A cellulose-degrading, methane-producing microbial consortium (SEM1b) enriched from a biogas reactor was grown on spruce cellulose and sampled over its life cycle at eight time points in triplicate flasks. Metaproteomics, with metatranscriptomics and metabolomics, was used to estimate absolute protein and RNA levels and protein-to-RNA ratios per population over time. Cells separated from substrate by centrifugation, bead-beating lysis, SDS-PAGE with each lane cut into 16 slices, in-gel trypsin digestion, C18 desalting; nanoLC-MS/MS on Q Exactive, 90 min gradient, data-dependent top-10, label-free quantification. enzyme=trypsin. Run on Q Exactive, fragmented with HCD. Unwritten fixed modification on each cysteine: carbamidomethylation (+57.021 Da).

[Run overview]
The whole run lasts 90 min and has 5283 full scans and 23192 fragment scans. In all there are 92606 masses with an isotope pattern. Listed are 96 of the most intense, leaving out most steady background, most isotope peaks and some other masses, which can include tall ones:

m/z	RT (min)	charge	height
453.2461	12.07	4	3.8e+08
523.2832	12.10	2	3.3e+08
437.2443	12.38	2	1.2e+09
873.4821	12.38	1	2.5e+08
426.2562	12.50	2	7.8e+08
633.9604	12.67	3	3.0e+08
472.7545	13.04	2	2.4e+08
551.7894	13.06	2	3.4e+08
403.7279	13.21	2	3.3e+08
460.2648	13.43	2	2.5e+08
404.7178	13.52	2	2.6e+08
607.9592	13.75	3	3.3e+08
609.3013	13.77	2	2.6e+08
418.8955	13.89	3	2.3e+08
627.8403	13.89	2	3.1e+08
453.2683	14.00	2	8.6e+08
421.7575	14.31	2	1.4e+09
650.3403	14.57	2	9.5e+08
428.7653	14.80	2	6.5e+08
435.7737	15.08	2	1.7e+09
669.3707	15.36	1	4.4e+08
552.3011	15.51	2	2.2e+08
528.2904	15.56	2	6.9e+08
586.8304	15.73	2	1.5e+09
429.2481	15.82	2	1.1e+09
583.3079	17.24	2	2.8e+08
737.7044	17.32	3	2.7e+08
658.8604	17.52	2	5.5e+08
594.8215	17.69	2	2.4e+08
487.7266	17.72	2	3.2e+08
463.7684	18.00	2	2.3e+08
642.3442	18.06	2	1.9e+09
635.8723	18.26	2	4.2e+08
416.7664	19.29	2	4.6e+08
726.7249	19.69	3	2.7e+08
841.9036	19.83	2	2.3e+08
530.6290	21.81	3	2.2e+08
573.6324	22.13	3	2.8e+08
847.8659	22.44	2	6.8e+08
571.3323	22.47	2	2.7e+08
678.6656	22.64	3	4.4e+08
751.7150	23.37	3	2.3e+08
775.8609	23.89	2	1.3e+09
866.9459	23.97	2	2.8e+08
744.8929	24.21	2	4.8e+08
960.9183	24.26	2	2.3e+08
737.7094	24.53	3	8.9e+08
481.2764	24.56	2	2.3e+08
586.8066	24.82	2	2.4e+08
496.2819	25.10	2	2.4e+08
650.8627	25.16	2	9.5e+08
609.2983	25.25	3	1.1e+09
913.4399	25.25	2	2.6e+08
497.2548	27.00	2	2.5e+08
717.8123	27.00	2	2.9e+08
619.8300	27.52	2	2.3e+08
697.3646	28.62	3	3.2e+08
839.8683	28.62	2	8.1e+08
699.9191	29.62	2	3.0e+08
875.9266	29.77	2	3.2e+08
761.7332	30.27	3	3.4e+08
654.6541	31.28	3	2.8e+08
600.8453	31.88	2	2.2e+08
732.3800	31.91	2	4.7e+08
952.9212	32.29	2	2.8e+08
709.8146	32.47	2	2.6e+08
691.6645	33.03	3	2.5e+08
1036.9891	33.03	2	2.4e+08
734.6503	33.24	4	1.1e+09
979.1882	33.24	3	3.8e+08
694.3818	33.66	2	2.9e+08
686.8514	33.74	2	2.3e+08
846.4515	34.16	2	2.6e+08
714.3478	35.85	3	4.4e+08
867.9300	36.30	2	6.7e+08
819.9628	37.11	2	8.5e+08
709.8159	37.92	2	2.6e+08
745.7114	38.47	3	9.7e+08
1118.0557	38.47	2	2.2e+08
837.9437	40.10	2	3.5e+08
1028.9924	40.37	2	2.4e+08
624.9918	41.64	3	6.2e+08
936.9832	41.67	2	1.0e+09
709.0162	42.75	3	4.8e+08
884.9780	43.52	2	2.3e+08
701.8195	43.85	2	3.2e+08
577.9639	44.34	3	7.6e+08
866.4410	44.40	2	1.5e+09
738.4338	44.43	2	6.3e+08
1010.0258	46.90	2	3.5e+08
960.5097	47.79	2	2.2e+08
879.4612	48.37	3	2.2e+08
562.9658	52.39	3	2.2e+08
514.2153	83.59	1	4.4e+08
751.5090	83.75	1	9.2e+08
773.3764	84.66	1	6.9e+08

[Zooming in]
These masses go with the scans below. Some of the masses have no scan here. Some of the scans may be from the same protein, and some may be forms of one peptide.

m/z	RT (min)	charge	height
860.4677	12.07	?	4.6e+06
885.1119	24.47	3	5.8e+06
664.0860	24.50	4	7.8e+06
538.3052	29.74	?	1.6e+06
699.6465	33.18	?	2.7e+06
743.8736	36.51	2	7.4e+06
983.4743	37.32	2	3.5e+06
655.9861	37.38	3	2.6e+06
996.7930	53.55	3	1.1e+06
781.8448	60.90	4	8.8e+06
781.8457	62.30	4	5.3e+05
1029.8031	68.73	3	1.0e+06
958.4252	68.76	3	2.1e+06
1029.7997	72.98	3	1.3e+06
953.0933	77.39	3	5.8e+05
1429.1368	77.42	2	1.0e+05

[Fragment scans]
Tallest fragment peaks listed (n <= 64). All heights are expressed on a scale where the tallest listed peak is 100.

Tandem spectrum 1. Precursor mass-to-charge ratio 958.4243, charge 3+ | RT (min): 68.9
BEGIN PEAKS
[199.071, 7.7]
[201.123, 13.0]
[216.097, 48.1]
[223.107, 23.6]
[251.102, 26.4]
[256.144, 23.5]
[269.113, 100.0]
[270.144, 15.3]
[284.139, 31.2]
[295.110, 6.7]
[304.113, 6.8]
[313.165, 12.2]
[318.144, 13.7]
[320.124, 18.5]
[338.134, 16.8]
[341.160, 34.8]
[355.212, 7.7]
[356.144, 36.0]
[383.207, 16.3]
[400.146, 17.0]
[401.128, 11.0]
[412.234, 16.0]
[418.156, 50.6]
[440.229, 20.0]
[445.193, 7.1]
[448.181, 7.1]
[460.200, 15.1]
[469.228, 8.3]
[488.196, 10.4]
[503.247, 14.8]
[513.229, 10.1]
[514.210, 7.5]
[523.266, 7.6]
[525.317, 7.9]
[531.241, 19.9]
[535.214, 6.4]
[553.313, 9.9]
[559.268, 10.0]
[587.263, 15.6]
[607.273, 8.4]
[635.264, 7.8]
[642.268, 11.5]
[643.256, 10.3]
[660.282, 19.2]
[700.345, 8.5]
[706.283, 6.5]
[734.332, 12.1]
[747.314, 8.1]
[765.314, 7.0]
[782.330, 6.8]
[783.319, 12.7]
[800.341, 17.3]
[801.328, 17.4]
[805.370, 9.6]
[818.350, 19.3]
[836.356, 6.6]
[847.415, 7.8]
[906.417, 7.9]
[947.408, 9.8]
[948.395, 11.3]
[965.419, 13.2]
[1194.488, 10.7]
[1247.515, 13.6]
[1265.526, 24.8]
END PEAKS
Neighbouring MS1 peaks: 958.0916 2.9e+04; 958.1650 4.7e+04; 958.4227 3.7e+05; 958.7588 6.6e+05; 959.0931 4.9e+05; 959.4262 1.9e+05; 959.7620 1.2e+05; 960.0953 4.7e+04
Peak assignments: 269.113: y2 +SY; 356.144: y3 +S; 469.228: y4 +I; 216.097: b2 +NT; 418.156: b4 +SD; 531.241: b5 +I; 660.282: b6 +E; 747.314: b7 +S; 818.350: b8 +A; 965.419: b9 +F; 1194.488: b12 +GDG; 1265.526: b13 +A; 251.102: y2-H2O; 338.134: y3-H2O; 199.071: b2-NH3; 400.146: b4-H2O; 401.128: b4-NH3; 513.229: b5-H2O; 514.210: b5-NH3; 642.268: b6-H2O; 643.256: b6-NH3; 800.341: b8-H2O; 801.328: b8-NH3; 947.408: b9-H2O; 948.395: b9-NH3; 1247.515: b13-H2O; 503.247: a5; 201.123: IS internal; 256.144: PW-CO internal; 284.139: PW internal; 295.110: FM[Oxidation] internal; 304.113: TSD internal; 320.124: FGD internal; 341.160: GPW internal; 383.207: PWV internal; 440.229: GPWV internal; 445.193: SDIE internal; 488.196: M[Oxidation]GPW internal
Possible sequences:
#1 NTSDIESAFGDGAYATAFM[Oxidation]GPWVISSY	0.80
#2 NTSDIESAFGDGAYATAFMGPW[Oxidation]VISSY	0.10
The doubt is over which residue is modified.

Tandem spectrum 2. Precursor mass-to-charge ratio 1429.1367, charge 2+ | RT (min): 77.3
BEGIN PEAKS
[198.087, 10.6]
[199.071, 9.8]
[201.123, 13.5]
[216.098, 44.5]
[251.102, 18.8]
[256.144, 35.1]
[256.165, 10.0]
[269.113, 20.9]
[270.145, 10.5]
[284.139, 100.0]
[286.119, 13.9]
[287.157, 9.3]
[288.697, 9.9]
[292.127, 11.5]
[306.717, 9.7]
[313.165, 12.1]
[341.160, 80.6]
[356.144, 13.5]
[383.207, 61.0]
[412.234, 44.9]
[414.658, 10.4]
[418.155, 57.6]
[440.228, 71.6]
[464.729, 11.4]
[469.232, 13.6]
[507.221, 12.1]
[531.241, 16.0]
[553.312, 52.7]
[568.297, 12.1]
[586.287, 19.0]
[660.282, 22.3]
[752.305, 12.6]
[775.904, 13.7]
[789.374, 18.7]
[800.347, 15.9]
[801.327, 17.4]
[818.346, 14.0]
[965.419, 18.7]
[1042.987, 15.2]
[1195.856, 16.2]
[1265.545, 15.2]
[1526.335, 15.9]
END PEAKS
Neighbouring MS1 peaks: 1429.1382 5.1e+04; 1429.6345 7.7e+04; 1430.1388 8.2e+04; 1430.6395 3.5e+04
Peak assignments: 269.113: y2 +SY; 356.144: y3 +S; 469.232: y4 +I; 568.297: y5 +V; 216.098: b2 +NT; 418.155: b4 +SD; 531.241: b5 +I; 660.282: b6 +E; 818.346: b8 +SA; 965.419: b9 +F; 251.102: y2-H2O; 198.087: b2-H2O; 199.071: b2-NH3; 800.347: b8-H2O; 801.327: b8-NH3; 286.119: MGP internal; 292.127: GAY internal; 341.160: GPW internal; 383.207: PWV internal; 440.228: GPWV internal
Possible sequences:
#1 NTSDIESAFGDGAYATAFMGPWVISSY	0.90

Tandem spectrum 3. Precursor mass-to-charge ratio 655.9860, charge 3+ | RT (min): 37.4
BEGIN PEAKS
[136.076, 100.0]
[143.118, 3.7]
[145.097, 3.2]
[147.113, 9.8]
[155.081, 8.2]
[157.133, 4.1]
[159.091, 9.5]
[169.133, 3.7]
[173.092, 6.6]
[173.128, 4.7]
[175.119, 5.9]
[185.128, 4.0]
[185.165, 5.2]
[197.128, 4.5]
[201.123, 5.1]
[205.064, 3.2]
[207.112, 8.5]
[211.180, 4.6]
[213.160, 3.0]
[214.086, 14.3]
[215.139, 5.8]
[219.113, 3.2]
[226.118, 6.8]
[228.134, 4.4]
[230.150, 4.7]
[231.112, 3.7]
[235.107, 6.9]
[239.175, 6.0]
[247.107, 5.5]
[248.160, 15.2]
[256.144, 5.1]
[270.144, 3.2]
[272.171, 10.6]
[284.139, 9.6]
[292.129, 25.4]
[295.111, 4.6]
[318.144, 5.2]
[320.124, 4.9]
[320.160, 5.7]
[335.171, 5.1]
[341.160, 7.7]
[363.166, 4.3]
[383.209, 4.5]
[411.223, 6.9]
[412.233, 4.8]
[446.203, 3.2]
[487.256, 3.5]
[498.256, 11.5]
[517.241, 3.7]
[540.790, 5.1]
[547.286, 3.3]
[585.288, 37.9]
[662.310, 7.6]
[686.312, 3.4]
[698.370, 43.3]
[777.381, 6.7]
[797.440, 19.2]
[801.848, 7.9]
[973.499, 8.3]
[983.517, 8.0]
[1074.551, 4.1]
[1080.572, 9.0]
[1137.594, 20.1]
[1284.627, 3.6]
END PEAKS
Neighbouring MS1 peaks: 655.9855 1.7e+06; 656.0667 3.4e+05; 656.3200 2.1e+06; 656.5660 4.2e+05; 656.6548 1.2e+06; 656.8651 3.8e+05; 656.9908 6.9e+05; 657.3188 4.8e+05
Peak assignments: 147.113: y1 +K; 248.160: y2 +T; 411.223: y3 +Y; 498.256: y4 +S; 585.288: y5 +S; 698.370: y6 +I; 797.440: y7 +V; 983.517: y8 +W; 1080.572: y9 +P; 540.790: y9++; 1137.594: y10 +G; 1284.627: y11 +M[Oxidation]; 292.129: b3 +GAY; 363.166: b4 +A; 230.150: y2-H2O; 284.139: y5-H2O++; 446.203: b5-H2O; 517.241: b6-H2O; 335.171: a4; 145.097: AT-CO internal; 155.081: GP internal; 173.092: AT internal; 173.128: IS-CO internal; 185.165: VI-CO internal; 201.123: IS internal; 205.064: M[Oxidation]G internal; 207.112: AY-CO internal; 213.160: VI internal; 219.113: AF internal; 235.107: AY internal; 295.111: FM[Oxidation] internal; 320.160: TAF internal; 341.160: GPW internal; 383.209: PWV internal; 136.076: immonium Y; 159.091: immonium W
Possible sequences:
#1 GAYATAFM[Oxidation]GPWVISSYTK	0.99

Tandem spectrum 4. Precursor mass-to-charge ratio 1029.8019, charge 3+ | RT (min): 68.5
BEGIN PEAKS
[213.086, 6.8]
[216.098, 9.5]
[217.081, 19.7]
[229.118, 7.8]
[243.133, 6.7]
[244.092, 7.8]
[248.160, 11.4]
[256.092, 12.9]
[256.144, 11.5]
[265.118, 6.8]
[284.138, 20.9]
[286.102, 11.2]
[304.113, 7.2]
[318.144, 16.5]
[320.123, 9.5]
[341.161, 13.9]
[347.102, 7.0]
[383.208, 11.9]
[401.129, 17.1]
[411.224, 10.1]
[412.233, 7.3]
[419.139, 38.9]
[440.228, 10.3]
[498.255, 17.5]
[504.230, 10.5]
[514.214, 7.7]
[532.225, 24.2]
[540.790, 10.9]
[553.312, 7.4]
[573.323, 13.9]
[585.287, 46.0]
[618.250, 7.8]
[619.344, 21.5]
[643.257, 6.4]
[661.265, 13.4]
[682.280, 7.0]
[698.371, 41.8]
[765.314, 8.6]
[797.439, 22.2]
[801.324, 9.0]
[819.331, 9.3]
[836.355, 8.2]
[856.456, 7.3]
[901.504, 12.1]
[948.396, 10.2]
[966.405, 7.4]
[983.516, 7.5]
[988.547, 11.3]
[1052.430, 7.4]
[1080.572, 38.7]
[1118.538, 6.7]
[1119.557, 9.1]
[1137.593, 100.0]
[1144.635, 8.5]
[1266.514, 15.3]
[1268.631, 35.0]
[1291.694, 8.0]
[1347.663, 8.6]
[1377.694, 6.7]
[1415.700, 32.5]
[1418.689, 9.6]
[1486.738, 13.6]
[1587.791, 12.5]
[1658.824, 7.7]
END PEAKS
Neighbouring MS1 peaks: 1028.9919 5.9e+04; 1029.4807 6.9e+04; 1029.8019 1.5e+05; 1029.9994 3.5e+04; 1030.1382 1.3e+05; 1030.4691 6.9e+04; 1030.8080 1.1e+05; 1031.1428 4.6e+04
Relative to scan 3, the neutral mass is about 1121.45 Da heavier. Recurring here: scan 3's y4, y5, y6, y7, y8, y9, y9++ and y10.
Peak assignments: 248.160: y2 +TK; 411.224: y3 +Y; 498.255: y4 +S; 585.287: y5 +S; 698.371: y6 +I; 797.439: y7 +V; 983.516: y8 +W; 1080.572: y9 +P; 540.790: y9++; 1137.593: y10 +G; 1268.631: y11 +M; 1415.700: y12 +F; 1486.738: y13 +A; 1587.791: y14 +T; 1658.824: y15 +A; 217.081: b2 +N[Deamidated]T; 304.113: b3 +S; 419.139: b4 +D; 532.225: b5 +I; 661.265: b6 +E; 819.331: b8 +SA; 966.405: b9 +F; 1266.514: b13; 284.138: y5-H2O++; 286.102: b3-H2O; 401.129: b4-H2O; 514.214: b5-H2O; 643.257: b6-H2O; 801.324: b8-H2O; 948.396: b9-H2O; 504.230: a5; 229.118: DI internal; 243.133: IE internal; 244.092: DGA internal; 265.118: YT internal; 320.123: FGD internal; 341.161: GPW internal; 383.208: PWV internal; 440.228: GPWV internal
Possible sequences:
#1 N[Deamidated]TSDIESAFGDGAYATAFMGPWVISSYTK	0.98

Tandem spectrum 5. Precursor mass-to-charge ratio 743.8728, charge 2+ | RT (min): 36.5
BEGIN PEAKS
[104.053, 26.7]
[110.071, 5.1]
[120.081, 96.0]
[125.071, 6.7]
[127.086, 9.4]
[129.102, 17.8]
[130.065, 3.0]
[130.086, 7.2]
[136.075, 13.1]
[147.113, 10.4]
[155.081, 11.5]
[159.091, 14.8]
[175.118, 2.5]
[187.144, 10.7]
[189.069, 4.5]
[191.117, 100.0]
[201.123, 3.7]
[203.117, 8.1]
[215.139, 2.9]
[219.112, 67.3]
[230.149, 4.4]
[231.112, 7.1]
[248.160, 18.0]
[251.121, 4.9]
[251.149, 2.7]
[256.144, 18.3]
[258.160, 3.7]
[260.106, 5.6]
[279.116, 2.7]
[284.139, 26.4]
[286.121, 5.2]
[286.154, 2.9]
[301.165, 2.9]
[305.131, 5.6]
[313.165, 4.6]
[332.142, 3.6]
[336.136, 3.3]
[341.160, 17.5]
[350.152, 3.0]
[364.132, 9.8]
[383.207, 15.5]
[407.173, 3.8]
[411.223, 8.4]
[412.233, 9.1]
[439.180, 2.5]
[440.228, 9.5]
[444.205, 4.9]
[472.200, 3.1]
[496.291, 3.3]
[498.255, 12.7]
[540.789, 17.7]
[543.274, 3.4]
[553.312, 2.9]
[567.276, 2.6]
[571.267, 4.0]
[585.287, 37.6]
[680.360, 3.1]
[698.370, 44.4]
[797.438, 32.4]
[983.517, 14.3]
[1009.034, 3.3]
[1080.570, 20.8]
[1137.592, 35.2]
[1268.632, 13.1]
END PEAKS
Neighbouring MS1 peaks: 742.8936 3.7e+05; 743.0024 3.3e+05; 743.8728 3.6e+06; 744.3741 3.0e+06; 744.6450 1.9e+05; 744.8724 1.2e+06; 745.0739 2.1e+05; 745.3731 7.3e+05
Against scan 3, this peptide measures about 479.21 Da lighter. Recurring here: scan 3's y4, y5, y6, y7, y8, y9, y9++ and y10.
Peak assignments: 147.113: y1 +K; 248.160: y2 +T; 411.223: y3 +Y; 498.255: y4 +S; 585.287: y5 +S; 698.370: y6 +I; 797.438: y7 +V; 983.517: y8 +W; 1080.570: y9 +P; 540.789: y9++; 1137.592: y10 +G; 1268.632: y11 +M; 219.112: b2 +AF; 350.152: b3 +M; 407.173: b4 +G; 129.102: y1-H2O; 130.086: y1-NH3; 230.149: y2-H2O; 567.276: y5-H2O; 680.360: y6-H2O; 332.142: b3-H2O; 191.117: a2; 127.086: GP-CO internal; 155.081: GP internal; 189.069: MG internal; 201.123: IS internal; 251.121: FM-CO internal; 256.144: PW-CO internal; 258.160: WV-CO internal; 279.116: FM internal; 284.139: PW internal; 286.121: MGP internal; 286.154: WV internal; 336.136: FMG internal; 341.160: GPW internal; 383.207: PWV internal; 439.180: SSYT internal; 440.228: GPWV internal; 472.200: MGPW internal; 496.291: PWVI internal; 104.053: immonium M; 120.081: immonium F; 136.075: immonium Y; 159.091: immonium W
Possible sequences:
#1 AFMGPWVISSYTK	0.99

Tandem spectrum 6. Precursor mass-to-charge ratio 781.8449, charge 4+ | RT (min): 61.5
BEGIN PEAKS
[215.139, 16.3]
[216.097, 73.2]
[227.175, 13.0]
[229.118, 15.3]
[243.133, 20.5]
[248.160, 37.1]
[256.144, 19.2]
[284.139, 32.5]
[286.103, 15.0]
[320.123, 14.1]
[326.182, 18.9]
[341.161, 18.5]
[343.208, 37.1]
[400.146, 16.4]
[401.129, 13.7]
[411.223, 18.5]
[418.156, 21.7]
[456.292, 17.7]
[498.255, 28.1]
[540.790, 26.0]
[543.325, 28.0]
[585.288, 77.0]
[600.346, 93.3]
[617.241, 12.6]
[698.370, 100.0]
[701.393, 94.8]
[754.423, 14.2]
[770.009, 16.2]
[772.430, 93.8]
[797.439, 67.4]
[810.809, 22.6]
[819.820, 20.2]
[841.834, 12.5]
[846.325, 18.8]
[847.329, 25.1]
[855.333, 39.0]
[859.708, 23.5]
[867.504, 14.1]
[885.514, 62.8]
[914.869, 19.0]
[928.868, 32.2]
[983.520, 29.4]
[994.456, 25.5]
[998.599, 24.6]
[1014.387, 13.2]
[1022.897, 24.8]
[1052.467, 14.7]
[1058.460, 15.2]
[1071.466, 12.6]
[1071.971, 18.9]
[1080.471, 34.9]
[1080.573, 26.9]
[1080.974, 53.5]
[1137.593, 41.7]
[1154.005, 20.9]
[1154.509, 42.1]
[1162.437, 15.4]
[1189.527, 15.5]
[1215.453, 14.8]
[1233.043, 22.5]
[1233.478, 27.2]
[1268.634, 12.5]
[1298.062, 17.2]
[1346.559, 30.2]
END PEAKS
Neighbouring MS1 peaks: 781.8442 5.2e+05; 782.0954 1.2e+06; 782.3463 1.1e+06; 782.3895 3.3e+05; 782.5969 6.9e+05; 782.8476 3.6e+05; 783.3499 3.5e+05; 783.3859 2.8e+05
Relative to scan 4, this peptide measures about 36.97 Da heavier. Shared peaks include that scan's y5, y6, y7, y8, y9, y9++, y10 and y11.
Peak assignments: 248.160: y2 +TK; 411.223: y3 +Y; 498.255: y4 +S; 585.288: y5 +S; 698.370: y6 +I; 797.439: y7 +V; 983.520: y8 +W; 1080.573: y9 +P; 540.790: y9++; 1137.593: y10 +G; 1268.634: y11 +M; 1080.471: y20++; 1154.005: y21++ +F; 1189.527: y22++ +A; 1233.043: y23++ +S; 216.097: b2 +NT; 418.156: b4 +SD; 284.139: y5-H2O++; 1071.466: y20-H2O++; 286.103: b3-NH3; 400.146: b4-H2O; 401.129: b4-NH3; 341.161: GPW internal; 1071.971: y20-H2O++ iso1; 1080.974: y20++ iso1; 1154.509: y21++ iso1
Possible sequences:
#1 NTSDIESAFGDGAYATAFMGPWVISSYTK with a calcium ion in place of two protons (+37.947 Da) (unlocalised)	0.90

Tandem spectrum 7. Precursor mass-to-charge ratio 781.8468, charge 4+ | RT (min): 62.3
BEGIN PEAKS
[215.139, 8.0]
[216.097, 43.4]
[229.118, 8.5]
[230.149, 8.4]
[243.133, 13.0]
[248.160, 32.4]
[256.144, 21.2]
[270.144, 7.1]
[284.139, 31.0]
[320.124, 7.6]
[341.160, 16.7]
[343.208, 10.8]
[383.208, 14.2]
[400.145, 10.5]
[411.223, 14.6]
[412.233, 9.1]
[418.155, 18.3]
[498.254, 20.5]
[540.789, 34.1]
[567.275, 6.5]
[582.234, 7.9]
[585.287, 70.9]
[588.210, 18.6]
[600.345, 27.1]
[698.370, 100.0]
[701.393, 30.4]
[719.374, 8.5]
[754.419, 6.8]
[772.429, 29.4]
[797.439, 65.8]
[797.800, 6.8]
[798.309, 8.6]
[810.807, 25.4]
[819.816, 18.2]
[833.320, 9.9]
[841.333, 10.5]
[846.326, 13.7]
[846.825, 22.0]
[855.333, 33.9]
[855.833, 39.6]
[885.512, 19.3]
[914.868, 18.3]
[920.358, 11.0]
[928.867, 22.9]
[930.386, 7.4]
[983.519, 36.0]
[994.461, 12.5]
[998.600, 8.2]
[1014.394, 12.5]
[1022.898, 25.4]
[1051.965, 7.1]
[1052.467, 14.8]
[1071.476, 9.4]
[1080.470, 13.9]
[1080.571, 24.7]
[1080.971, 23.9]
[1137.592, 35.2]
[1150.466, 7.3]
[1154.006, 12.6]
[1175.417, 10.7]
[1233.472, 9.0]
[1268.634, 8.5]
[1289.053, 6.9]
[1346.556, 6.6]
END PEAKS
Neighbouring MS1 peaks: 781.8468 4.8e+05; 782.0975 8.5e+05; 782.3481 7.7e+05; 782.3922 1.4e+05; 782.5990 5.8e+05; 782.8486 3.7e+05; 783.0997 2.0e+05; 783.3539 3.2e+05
Same precursor as scan 6. A modification may sit on another residue here, which would move the fragments between the two sites. The peaks in common include scan 6's y7, y8, y9, y9++, y10, y11, y20++ and y21++.
Peak assignments: 248.160: y2 +TK; 411.223: y3 +Y; 498.254: y4 +S; 585.287: y5 +S; 698.370: y6 +I; 797.439: y7 +V; 983.519: y8 +W; 1080.571: y9 +P; 540.789: y9++; 1137.592: y10 +G; 1268.634: y11 +M; 1051.965: y19++; 1080.470: y20++ +G; 1154.006: y21++ +F; 216.097: b2 +NT; 418.155: b4 +SD; 1175.417: b11; 230.149: y2-H2O; 567.275: y5-H2O; 284.139: y5-H2O++; 1071.476: y20-H2O++; 1289.053: y24-NH3++; 400.145: b4-H2O; 215.139: IE-CO internal; 229.118: DI internal; 243.133: IE internal; 341.160: GPW internal; 383.208: PWV internal; 1052.467: y19++ iso1; 1080.971: y20++ iso1
Possible sequences:
#1 NTSDIESAFGDGAYATAFMGPWVISSYTK + a potassium ion in place of a proton (+37.956 Da) (site open)	0.90

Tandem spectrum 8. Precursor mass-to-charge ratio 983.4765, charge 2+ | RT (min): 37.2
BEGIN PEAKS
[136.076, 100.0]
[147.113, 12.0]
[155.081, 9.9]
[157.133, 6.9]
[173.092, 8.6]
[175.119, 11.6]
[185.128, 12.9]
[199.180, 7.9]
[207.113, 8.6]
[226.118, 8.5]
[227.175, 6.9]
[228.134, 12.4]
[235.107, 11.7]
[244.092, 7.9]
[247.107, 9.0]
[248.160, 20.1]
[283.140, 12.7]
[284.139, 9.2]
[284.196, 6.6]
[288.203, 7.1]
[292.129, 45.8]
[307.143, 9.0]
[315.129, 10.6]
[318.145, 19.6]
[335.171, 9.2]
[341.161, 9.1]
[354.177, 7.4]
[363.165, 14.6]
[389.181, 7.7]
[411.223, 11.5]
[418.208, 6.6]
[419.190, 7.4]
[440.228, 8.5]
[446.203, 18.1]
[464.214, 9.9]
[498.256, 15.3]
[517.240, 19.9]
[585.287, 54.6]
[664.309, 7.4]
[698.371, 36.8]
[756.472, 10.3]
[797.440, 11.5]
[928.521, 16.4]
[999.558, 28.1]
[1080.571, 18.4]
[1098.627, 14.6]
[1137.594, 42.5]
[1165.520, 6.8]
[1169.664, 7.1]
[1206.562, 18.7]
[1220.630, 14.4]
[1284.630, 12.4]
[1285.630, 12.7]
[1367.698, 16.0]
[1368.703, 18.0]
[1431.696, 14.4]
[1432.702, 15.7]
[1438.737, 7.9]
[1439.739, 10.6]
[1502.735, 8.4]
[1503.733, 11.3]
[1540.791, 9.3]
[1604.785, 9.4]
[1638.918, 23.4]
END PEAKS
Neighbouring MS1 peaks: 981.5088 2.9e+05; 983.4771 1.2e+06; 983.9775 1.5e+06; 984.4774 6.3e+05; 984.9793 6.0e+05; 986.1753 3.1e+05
Same neutral mass as scan 3, at another charge and at about the same time. Recurring here: that scan's y3, y4, y5, y6, y7, y9, y10 and y11.
Peak assignments: 147.113: y1 +K; 248.160: y2 +T; 411.223: y3 +Y; 498.256: y4 +S; 585.287: y5 +S; 698.371: y6 +I; 797.440: y7 +V; 1080.571: y9 +PW; 1137.594: y10 +G; 1284.630: y11 +M[Oxidation]; 1431.696: y12 +F; 1502.735: y13 +A; 292.129: b3 +GAY; 363.165: b4 +A; 464.214: b5 +T; 1220.630: y11-CH4SO; 1367.698: y12-CH4SO; 1438.737: y13-CH4SO; 446.203: b5-H2O; 517.240: b6-H2O; 664.309: b7-H2O; 335.171: a4; 155.081: GP internal; 173.092: AT internal; 207.113: AY-CO internal; 235.107: AY internal; 284.139: PW internal; 341.161: GPW internal; 440.228: GPWV internal; 136.076: immonium Y; 1285.630: y11 iso1; 1368.703: y12-CH4SO iso1; 1432.702: y12 iso1; 1439.739: y13-CH4SO iso1; 1503.733: y13 iso1
Possible sequences:
#1 GAYATAFM[Oxidation]GPWVISSYTK	0.99

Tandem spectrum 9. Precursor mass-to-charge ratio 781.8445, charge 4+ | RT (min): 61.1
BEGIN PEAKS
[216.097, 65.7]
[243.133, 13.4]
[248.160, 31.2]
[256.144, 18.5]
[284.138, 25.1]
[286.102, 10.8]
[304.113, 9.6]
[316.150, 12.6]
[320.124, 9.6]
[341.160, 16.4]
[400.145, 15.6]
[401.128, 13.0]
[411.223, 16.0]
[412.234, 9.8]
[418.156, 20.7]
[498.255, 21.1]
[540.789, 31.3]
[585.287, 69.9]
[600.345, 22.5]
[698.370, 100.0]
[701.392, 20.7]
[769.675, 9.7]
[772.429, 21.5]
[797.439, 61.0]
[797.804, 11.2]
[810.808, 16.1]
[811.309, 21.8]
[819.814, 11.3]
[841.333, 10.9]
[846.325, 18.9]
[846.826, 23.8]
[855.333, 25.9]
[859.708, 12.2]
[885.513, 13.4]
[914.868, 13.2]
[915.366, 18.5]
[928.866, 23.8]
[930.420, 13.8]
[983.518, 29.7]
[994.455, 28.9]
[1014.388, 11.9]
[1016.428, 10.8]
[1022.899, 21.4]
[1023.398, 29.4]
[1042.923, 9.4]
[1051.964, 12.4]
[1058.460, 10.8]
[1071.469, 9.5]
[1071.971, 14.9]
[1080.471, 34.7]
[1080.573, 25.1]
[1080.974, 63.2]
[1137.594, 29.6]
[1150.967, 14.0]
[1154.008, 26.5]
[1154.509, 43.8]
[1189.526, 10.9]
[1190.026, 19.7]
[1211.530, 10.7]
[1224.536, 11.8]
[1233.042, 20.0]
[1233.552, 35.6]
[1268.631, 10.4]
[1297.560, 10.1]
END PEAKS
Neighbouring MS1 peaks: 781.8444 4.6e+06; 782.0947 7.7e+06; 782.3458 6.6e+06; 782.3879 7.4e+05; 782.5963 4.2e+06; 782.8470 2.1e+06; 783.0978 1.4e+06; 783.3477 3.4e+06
Same neutral mass and time as scan 6, whose y9, y9++, y10, y11, y20++, y21++, y22++ and y23++ are here too. So this is probably the same peptide, although on its own this scan gives no match.
Peak assignments: none made
Possible sequences: no reliable match

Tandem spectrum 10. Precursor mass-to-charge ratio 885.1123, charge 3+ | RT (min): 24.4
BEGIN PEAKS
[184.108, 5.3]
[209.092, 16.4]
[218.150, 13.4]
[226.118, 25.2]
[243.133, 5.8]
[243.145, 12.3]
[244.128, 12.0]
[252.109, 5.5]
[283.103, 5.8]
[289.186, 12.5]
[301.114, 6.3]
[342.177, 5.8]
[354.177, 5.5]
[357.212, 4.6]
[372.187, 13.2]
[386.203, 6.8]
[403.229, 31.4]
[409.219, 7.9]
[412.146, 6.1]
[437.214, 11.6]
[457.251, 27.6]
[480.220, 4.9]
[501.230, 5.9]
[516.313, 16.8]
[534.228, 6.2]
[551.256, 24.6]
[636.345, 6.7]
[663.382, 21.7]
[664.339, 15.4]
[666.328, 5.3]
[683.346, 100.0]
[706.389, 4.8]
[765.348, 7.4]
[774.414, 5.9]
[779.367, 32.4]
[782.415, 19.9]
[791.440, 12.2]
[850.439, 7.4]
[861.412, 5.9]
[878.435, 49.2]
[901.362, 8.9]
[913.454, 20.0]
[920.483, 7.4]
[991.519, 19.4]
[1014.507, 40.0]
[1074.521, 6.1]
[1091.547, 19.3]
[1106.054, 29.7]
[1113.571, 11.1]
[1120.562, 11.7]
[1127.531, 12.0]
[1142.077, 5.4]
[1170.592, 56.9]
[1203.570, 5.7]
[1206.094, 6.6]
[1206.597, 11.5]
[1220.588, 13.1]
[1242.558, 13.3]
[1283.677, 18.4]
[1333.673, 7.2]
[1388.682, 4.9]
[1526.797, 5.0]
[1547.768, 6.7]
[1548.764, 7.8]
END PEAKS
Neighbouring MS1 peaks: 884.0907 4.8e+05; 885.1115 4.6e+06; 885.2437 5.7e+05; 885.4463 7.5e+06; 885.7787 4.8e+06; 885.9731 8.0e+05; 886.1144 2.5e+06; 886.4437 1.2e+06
Peak assignments: 457.251: y5; 683.346: y7 +PE; 342.177: y7++; 782.415: y8 +V; 913.454: y9 +M; 1014.507: y10 +T; 1113.571: y11 +V; 1170.592: y12 +G; 1283.677: y13 +I; 706.389: y14++ +K; 1526.797: y15 +D; 991.519: y19++; 1206.094: y23++; 243.145: b2 +NK; 372.187: b3 +E; 501.230: b4 +E; 901.362: b8; 1127.531: b10 +LI; 1242.558: b11 +D; 226.118: b2-NH3; 354.177: b3-H2O; 244.128: DK internal; 283.103: ENG-H2O internal; 301.114: ENG internal; 357.212: IDK internal; 1206.597: y23++ iso1
Possible sequences:
#1 NKEENGNDLIDKIGVTMVPEGPAGR	0.99

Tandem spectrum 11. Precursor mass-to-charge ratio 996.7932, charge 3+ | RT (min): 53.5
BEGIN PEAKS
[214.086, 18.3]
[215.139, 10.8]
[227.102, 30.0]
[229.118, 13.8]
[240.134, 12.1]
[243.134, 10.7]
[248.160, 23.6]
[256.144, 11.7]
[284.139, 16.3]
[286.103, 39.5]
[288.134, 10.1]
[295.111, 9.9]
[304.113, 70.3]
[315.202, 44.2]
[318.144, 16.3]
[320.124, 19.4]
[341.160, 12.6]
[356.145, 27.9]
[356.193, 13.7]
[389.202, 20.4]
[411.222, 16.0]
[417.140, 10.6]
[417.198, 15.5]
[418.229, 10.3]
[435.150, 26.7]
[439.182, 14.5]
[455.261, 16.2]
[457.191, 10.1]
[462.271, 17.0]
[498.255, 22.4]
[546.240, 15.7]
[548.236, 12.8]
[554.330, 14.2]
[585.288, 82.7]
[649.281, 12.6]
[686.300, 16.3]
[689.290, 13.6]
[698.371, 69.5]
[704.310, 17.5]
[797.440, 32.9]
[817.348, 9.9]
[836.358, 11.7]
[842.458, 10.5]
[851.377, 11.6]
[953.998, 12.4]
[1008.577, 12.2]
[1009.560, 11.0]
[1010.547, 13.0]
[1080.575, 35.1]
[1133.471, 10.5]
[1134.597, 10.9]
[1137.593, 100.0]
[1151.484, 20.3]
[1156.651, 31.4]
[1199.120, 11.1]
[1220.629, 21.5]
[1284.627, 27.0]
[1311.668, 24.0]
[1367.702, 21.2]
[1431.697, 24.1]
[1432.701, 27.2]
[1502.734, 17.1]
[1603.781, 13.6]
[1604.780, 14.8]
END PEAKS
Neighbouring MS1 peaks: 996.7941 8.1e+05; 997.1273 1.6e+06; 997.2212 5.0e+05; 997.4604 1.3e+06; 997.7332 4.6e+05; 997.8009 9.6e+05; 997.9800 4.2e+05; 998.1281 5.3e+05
Against scan 8, the neutral mass is about 1022.42 Da heavier. Recurring here: that scan's y5, y6, y7, y9, y10, y11, y12 and y13.
Peak assignments: 248.160: y2 +TK; 411.222: y3 +Y; 498.255: y4 +S; 585.288: y5 +S; 698.371: y6 +I; 797.440: y7 +V; 1080.575: y9 +PW; 1137.593: y10 +G; 1284.627: y11 +M[Oxidation]; 1431.697: y12 +F; 1502.734: y13 +A; 1603.781: y14 +T; 304.113: b3 +TSD; 417.198: b4 +I; 546.240: b5 +E; 704.310: b7 +SA; 851.377: b8 +F; 1151.484: b12; 284.139: y5-H2O++; 1220.629: y11-CH4SO; 1367.702: y12-CH4SO; 286.103: b3-H2O; 686.300: b7-H2O; 1133.471: b12-H2O; 389.202: a4; 215.139: IE-CO internal; 229.118: DI internal; 243.134: IE internal; 295.111: FM[Oxidation] internal; 320.124: FGD internal; 341.160: GPW internal; 439.182: SSYT internal; 1432.701: y12 iso1; 1604.780: y14 iso1
Possible sequences:
#1 TSDIESAFGDGAYATAFM[Oxidation]GPWVISSYTK	0.99

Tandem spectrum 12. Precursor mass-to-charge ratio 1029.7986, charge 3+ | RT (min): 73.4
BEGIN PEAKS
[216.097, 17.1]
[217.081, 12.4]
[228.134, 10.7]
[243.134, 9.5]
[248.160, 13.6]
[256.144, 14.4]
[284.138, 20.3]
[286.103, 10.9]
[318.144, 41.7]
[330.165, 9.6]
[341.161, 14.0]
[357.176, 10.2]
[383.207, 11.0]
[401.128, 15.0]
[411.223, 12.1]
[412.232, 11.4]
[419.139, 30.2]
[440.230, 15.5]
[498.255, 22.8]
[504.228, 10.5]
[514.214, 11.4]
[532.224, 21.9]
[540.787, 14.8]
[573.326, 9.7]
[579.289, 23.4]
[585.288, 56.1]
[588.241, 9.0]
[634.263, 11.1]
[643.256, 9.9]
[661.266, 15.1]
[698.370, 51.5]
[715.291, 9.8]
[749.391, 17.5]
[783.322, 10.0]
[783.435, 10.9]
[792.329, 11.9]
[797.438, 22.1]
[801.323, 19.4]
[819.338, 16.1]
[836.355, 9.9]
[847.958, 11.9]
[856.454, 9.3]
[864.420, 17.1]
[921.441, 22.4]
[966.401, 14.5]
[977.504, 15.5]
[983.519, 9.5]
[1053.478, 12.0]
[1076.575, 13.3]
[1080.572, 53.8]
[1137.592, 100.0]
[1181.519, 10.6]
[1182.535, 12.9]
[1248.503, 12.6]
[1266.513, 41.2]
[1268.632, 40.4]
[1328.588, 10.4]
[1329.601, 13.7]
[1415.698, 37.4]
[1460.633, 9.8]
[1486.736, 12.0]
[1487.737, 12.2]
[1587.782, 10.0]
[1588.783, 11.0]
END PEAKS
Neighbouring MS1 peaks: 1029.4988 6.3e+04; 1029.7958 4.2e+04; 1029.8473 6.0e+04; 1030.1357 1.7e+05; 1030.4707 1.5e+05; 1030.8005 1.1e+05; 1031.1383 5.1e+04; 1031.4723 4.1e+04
Same precursor as scan 4, but 5 min later. Recurring here: that scan's y8, y9, y9++, y10, y11, y12, y13 and y14.
Peak assignments: 248.160: y2 +TK; 411.223: y3 +Y; 498.255: y4 +S; 585.288: y5 +S; 698.370: y6 +I; 797.438: y7 +V; 983.519: y8 +W; 1080.572: y9 +P; 540.787: y9++; 1137.592: y10 +G; 1268.632: y11 +M; 1415.698: y12 +F; 1486.736: y13 +A; 1587.782: y14 +T; 217.081: b2 +N[Deamidated]T; 419.139: b4 +SD; 532.224: b5 +I; 661.266: b6 +E; 819.338: b8 +SA; 966.401: b9 +F; 1266.513: b13; 284.138: y5-H2O++; 286.103: b3-H2O; 401.128: b4-H2O; 514.214: b5-H2O; 643.256: b6-H2O; 801.323: b8-H2O; 1248.503: b13-H2O; 504.228: a5; 243.134: IE internal; 330.165: IES internal; 341.161: GPW internal; 383.207: PWV internal; 440.230: GPWV internal; 1487.737: y13 iso1; 1588.783: y14 iso1
Possible sequences:
#1 N[Deamidated]TSDIESAFGDGAYATAFMGPWVISSYTK	0.98

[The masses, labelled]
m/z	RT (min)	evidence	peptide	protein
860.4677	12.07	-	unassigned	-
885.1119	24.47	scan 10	NKEENGNDLIDKIGVTMVPEGPAGR	Extracellular solute-binding protein family 1 (A3DE73)
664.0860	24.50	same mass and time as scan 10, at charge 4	NKEENGNDLIDKIGVTMVPEGPAGR	Extracellular solute-binding protein family 1 (A3DE73)
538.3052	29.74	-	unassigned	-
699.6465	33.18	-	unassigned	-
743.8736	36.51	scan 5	AFMGPWVISSYTK	Extracellular solute-binding protein family 1 (A3DE73)
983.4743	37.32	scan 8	GAYATAFM[Oxidation]GPWVISSYTK	Extracellular solute-binding protein family 1 (A3DE73)
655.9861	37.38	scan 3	GAYATAFM[Oxidation]GPWVISSYTK	Extracellular solute-binding protein family 1 (A3DE73)
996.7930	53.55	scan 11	TSDIESAFGDGAYATAFM[Oxidation]GPWVISSYTK	Extracellular solute-binding protein family 1 (A3DE73)
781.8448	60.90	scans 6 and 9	NTSDIESAFGDGAYATAFMGPWVISSYTK plus a calcium ion in place of two protons (+37.947 Da), site not determined	Extracellular solute-binding protein family 1 (A3DE73)
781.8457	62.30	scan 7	NTSDIESAFGDGAYATAFMGPWVISSYTK and a potassium ion in place of a proton (+37.956 Da), position not fixed by the fragments	Extracellular solute-binding protein family 1 (A3DE73)
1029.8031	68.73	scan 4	N[Deamidated]TSDIESAFGDGAYATAFMGPWVISSYTK	Extracellular solute-binding protein family 1 (A3DE73)
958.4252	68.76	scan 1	NTSDIESAFGDGAYATAFM[Oxidation]GPWVISSY (site uncertain)	Extracellular solute-binding protein family 1 (A3DE73)
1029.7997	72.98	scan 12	N[Deamidated]TSDIESAFGDGAYATAFMGPWVISSYTK	Extracellular solute-binding protein family 1 (A3DE73)
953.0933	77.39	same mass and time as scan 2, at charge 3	NTSDIESAFGDGAYATAFMGPWVISSY	Extracellular solute-binding protein family 1 (A3DE73)
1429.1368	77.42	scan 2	NTSDIESAFGDGAYATAFMGPWVISSY	Extracellular solute-binding protein family 1 (A3DE73)

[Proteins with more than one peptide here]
- Scans 1, 2, 3, 4, 5, 6, 7, 8, 10, 11 and 12: 6 peptides of Extracellular solute-binding protein family 1 (Cthe_1020, A3DE73, Acetivibrio thermocellus). These scans cover residues 275-328 of its 459 residues.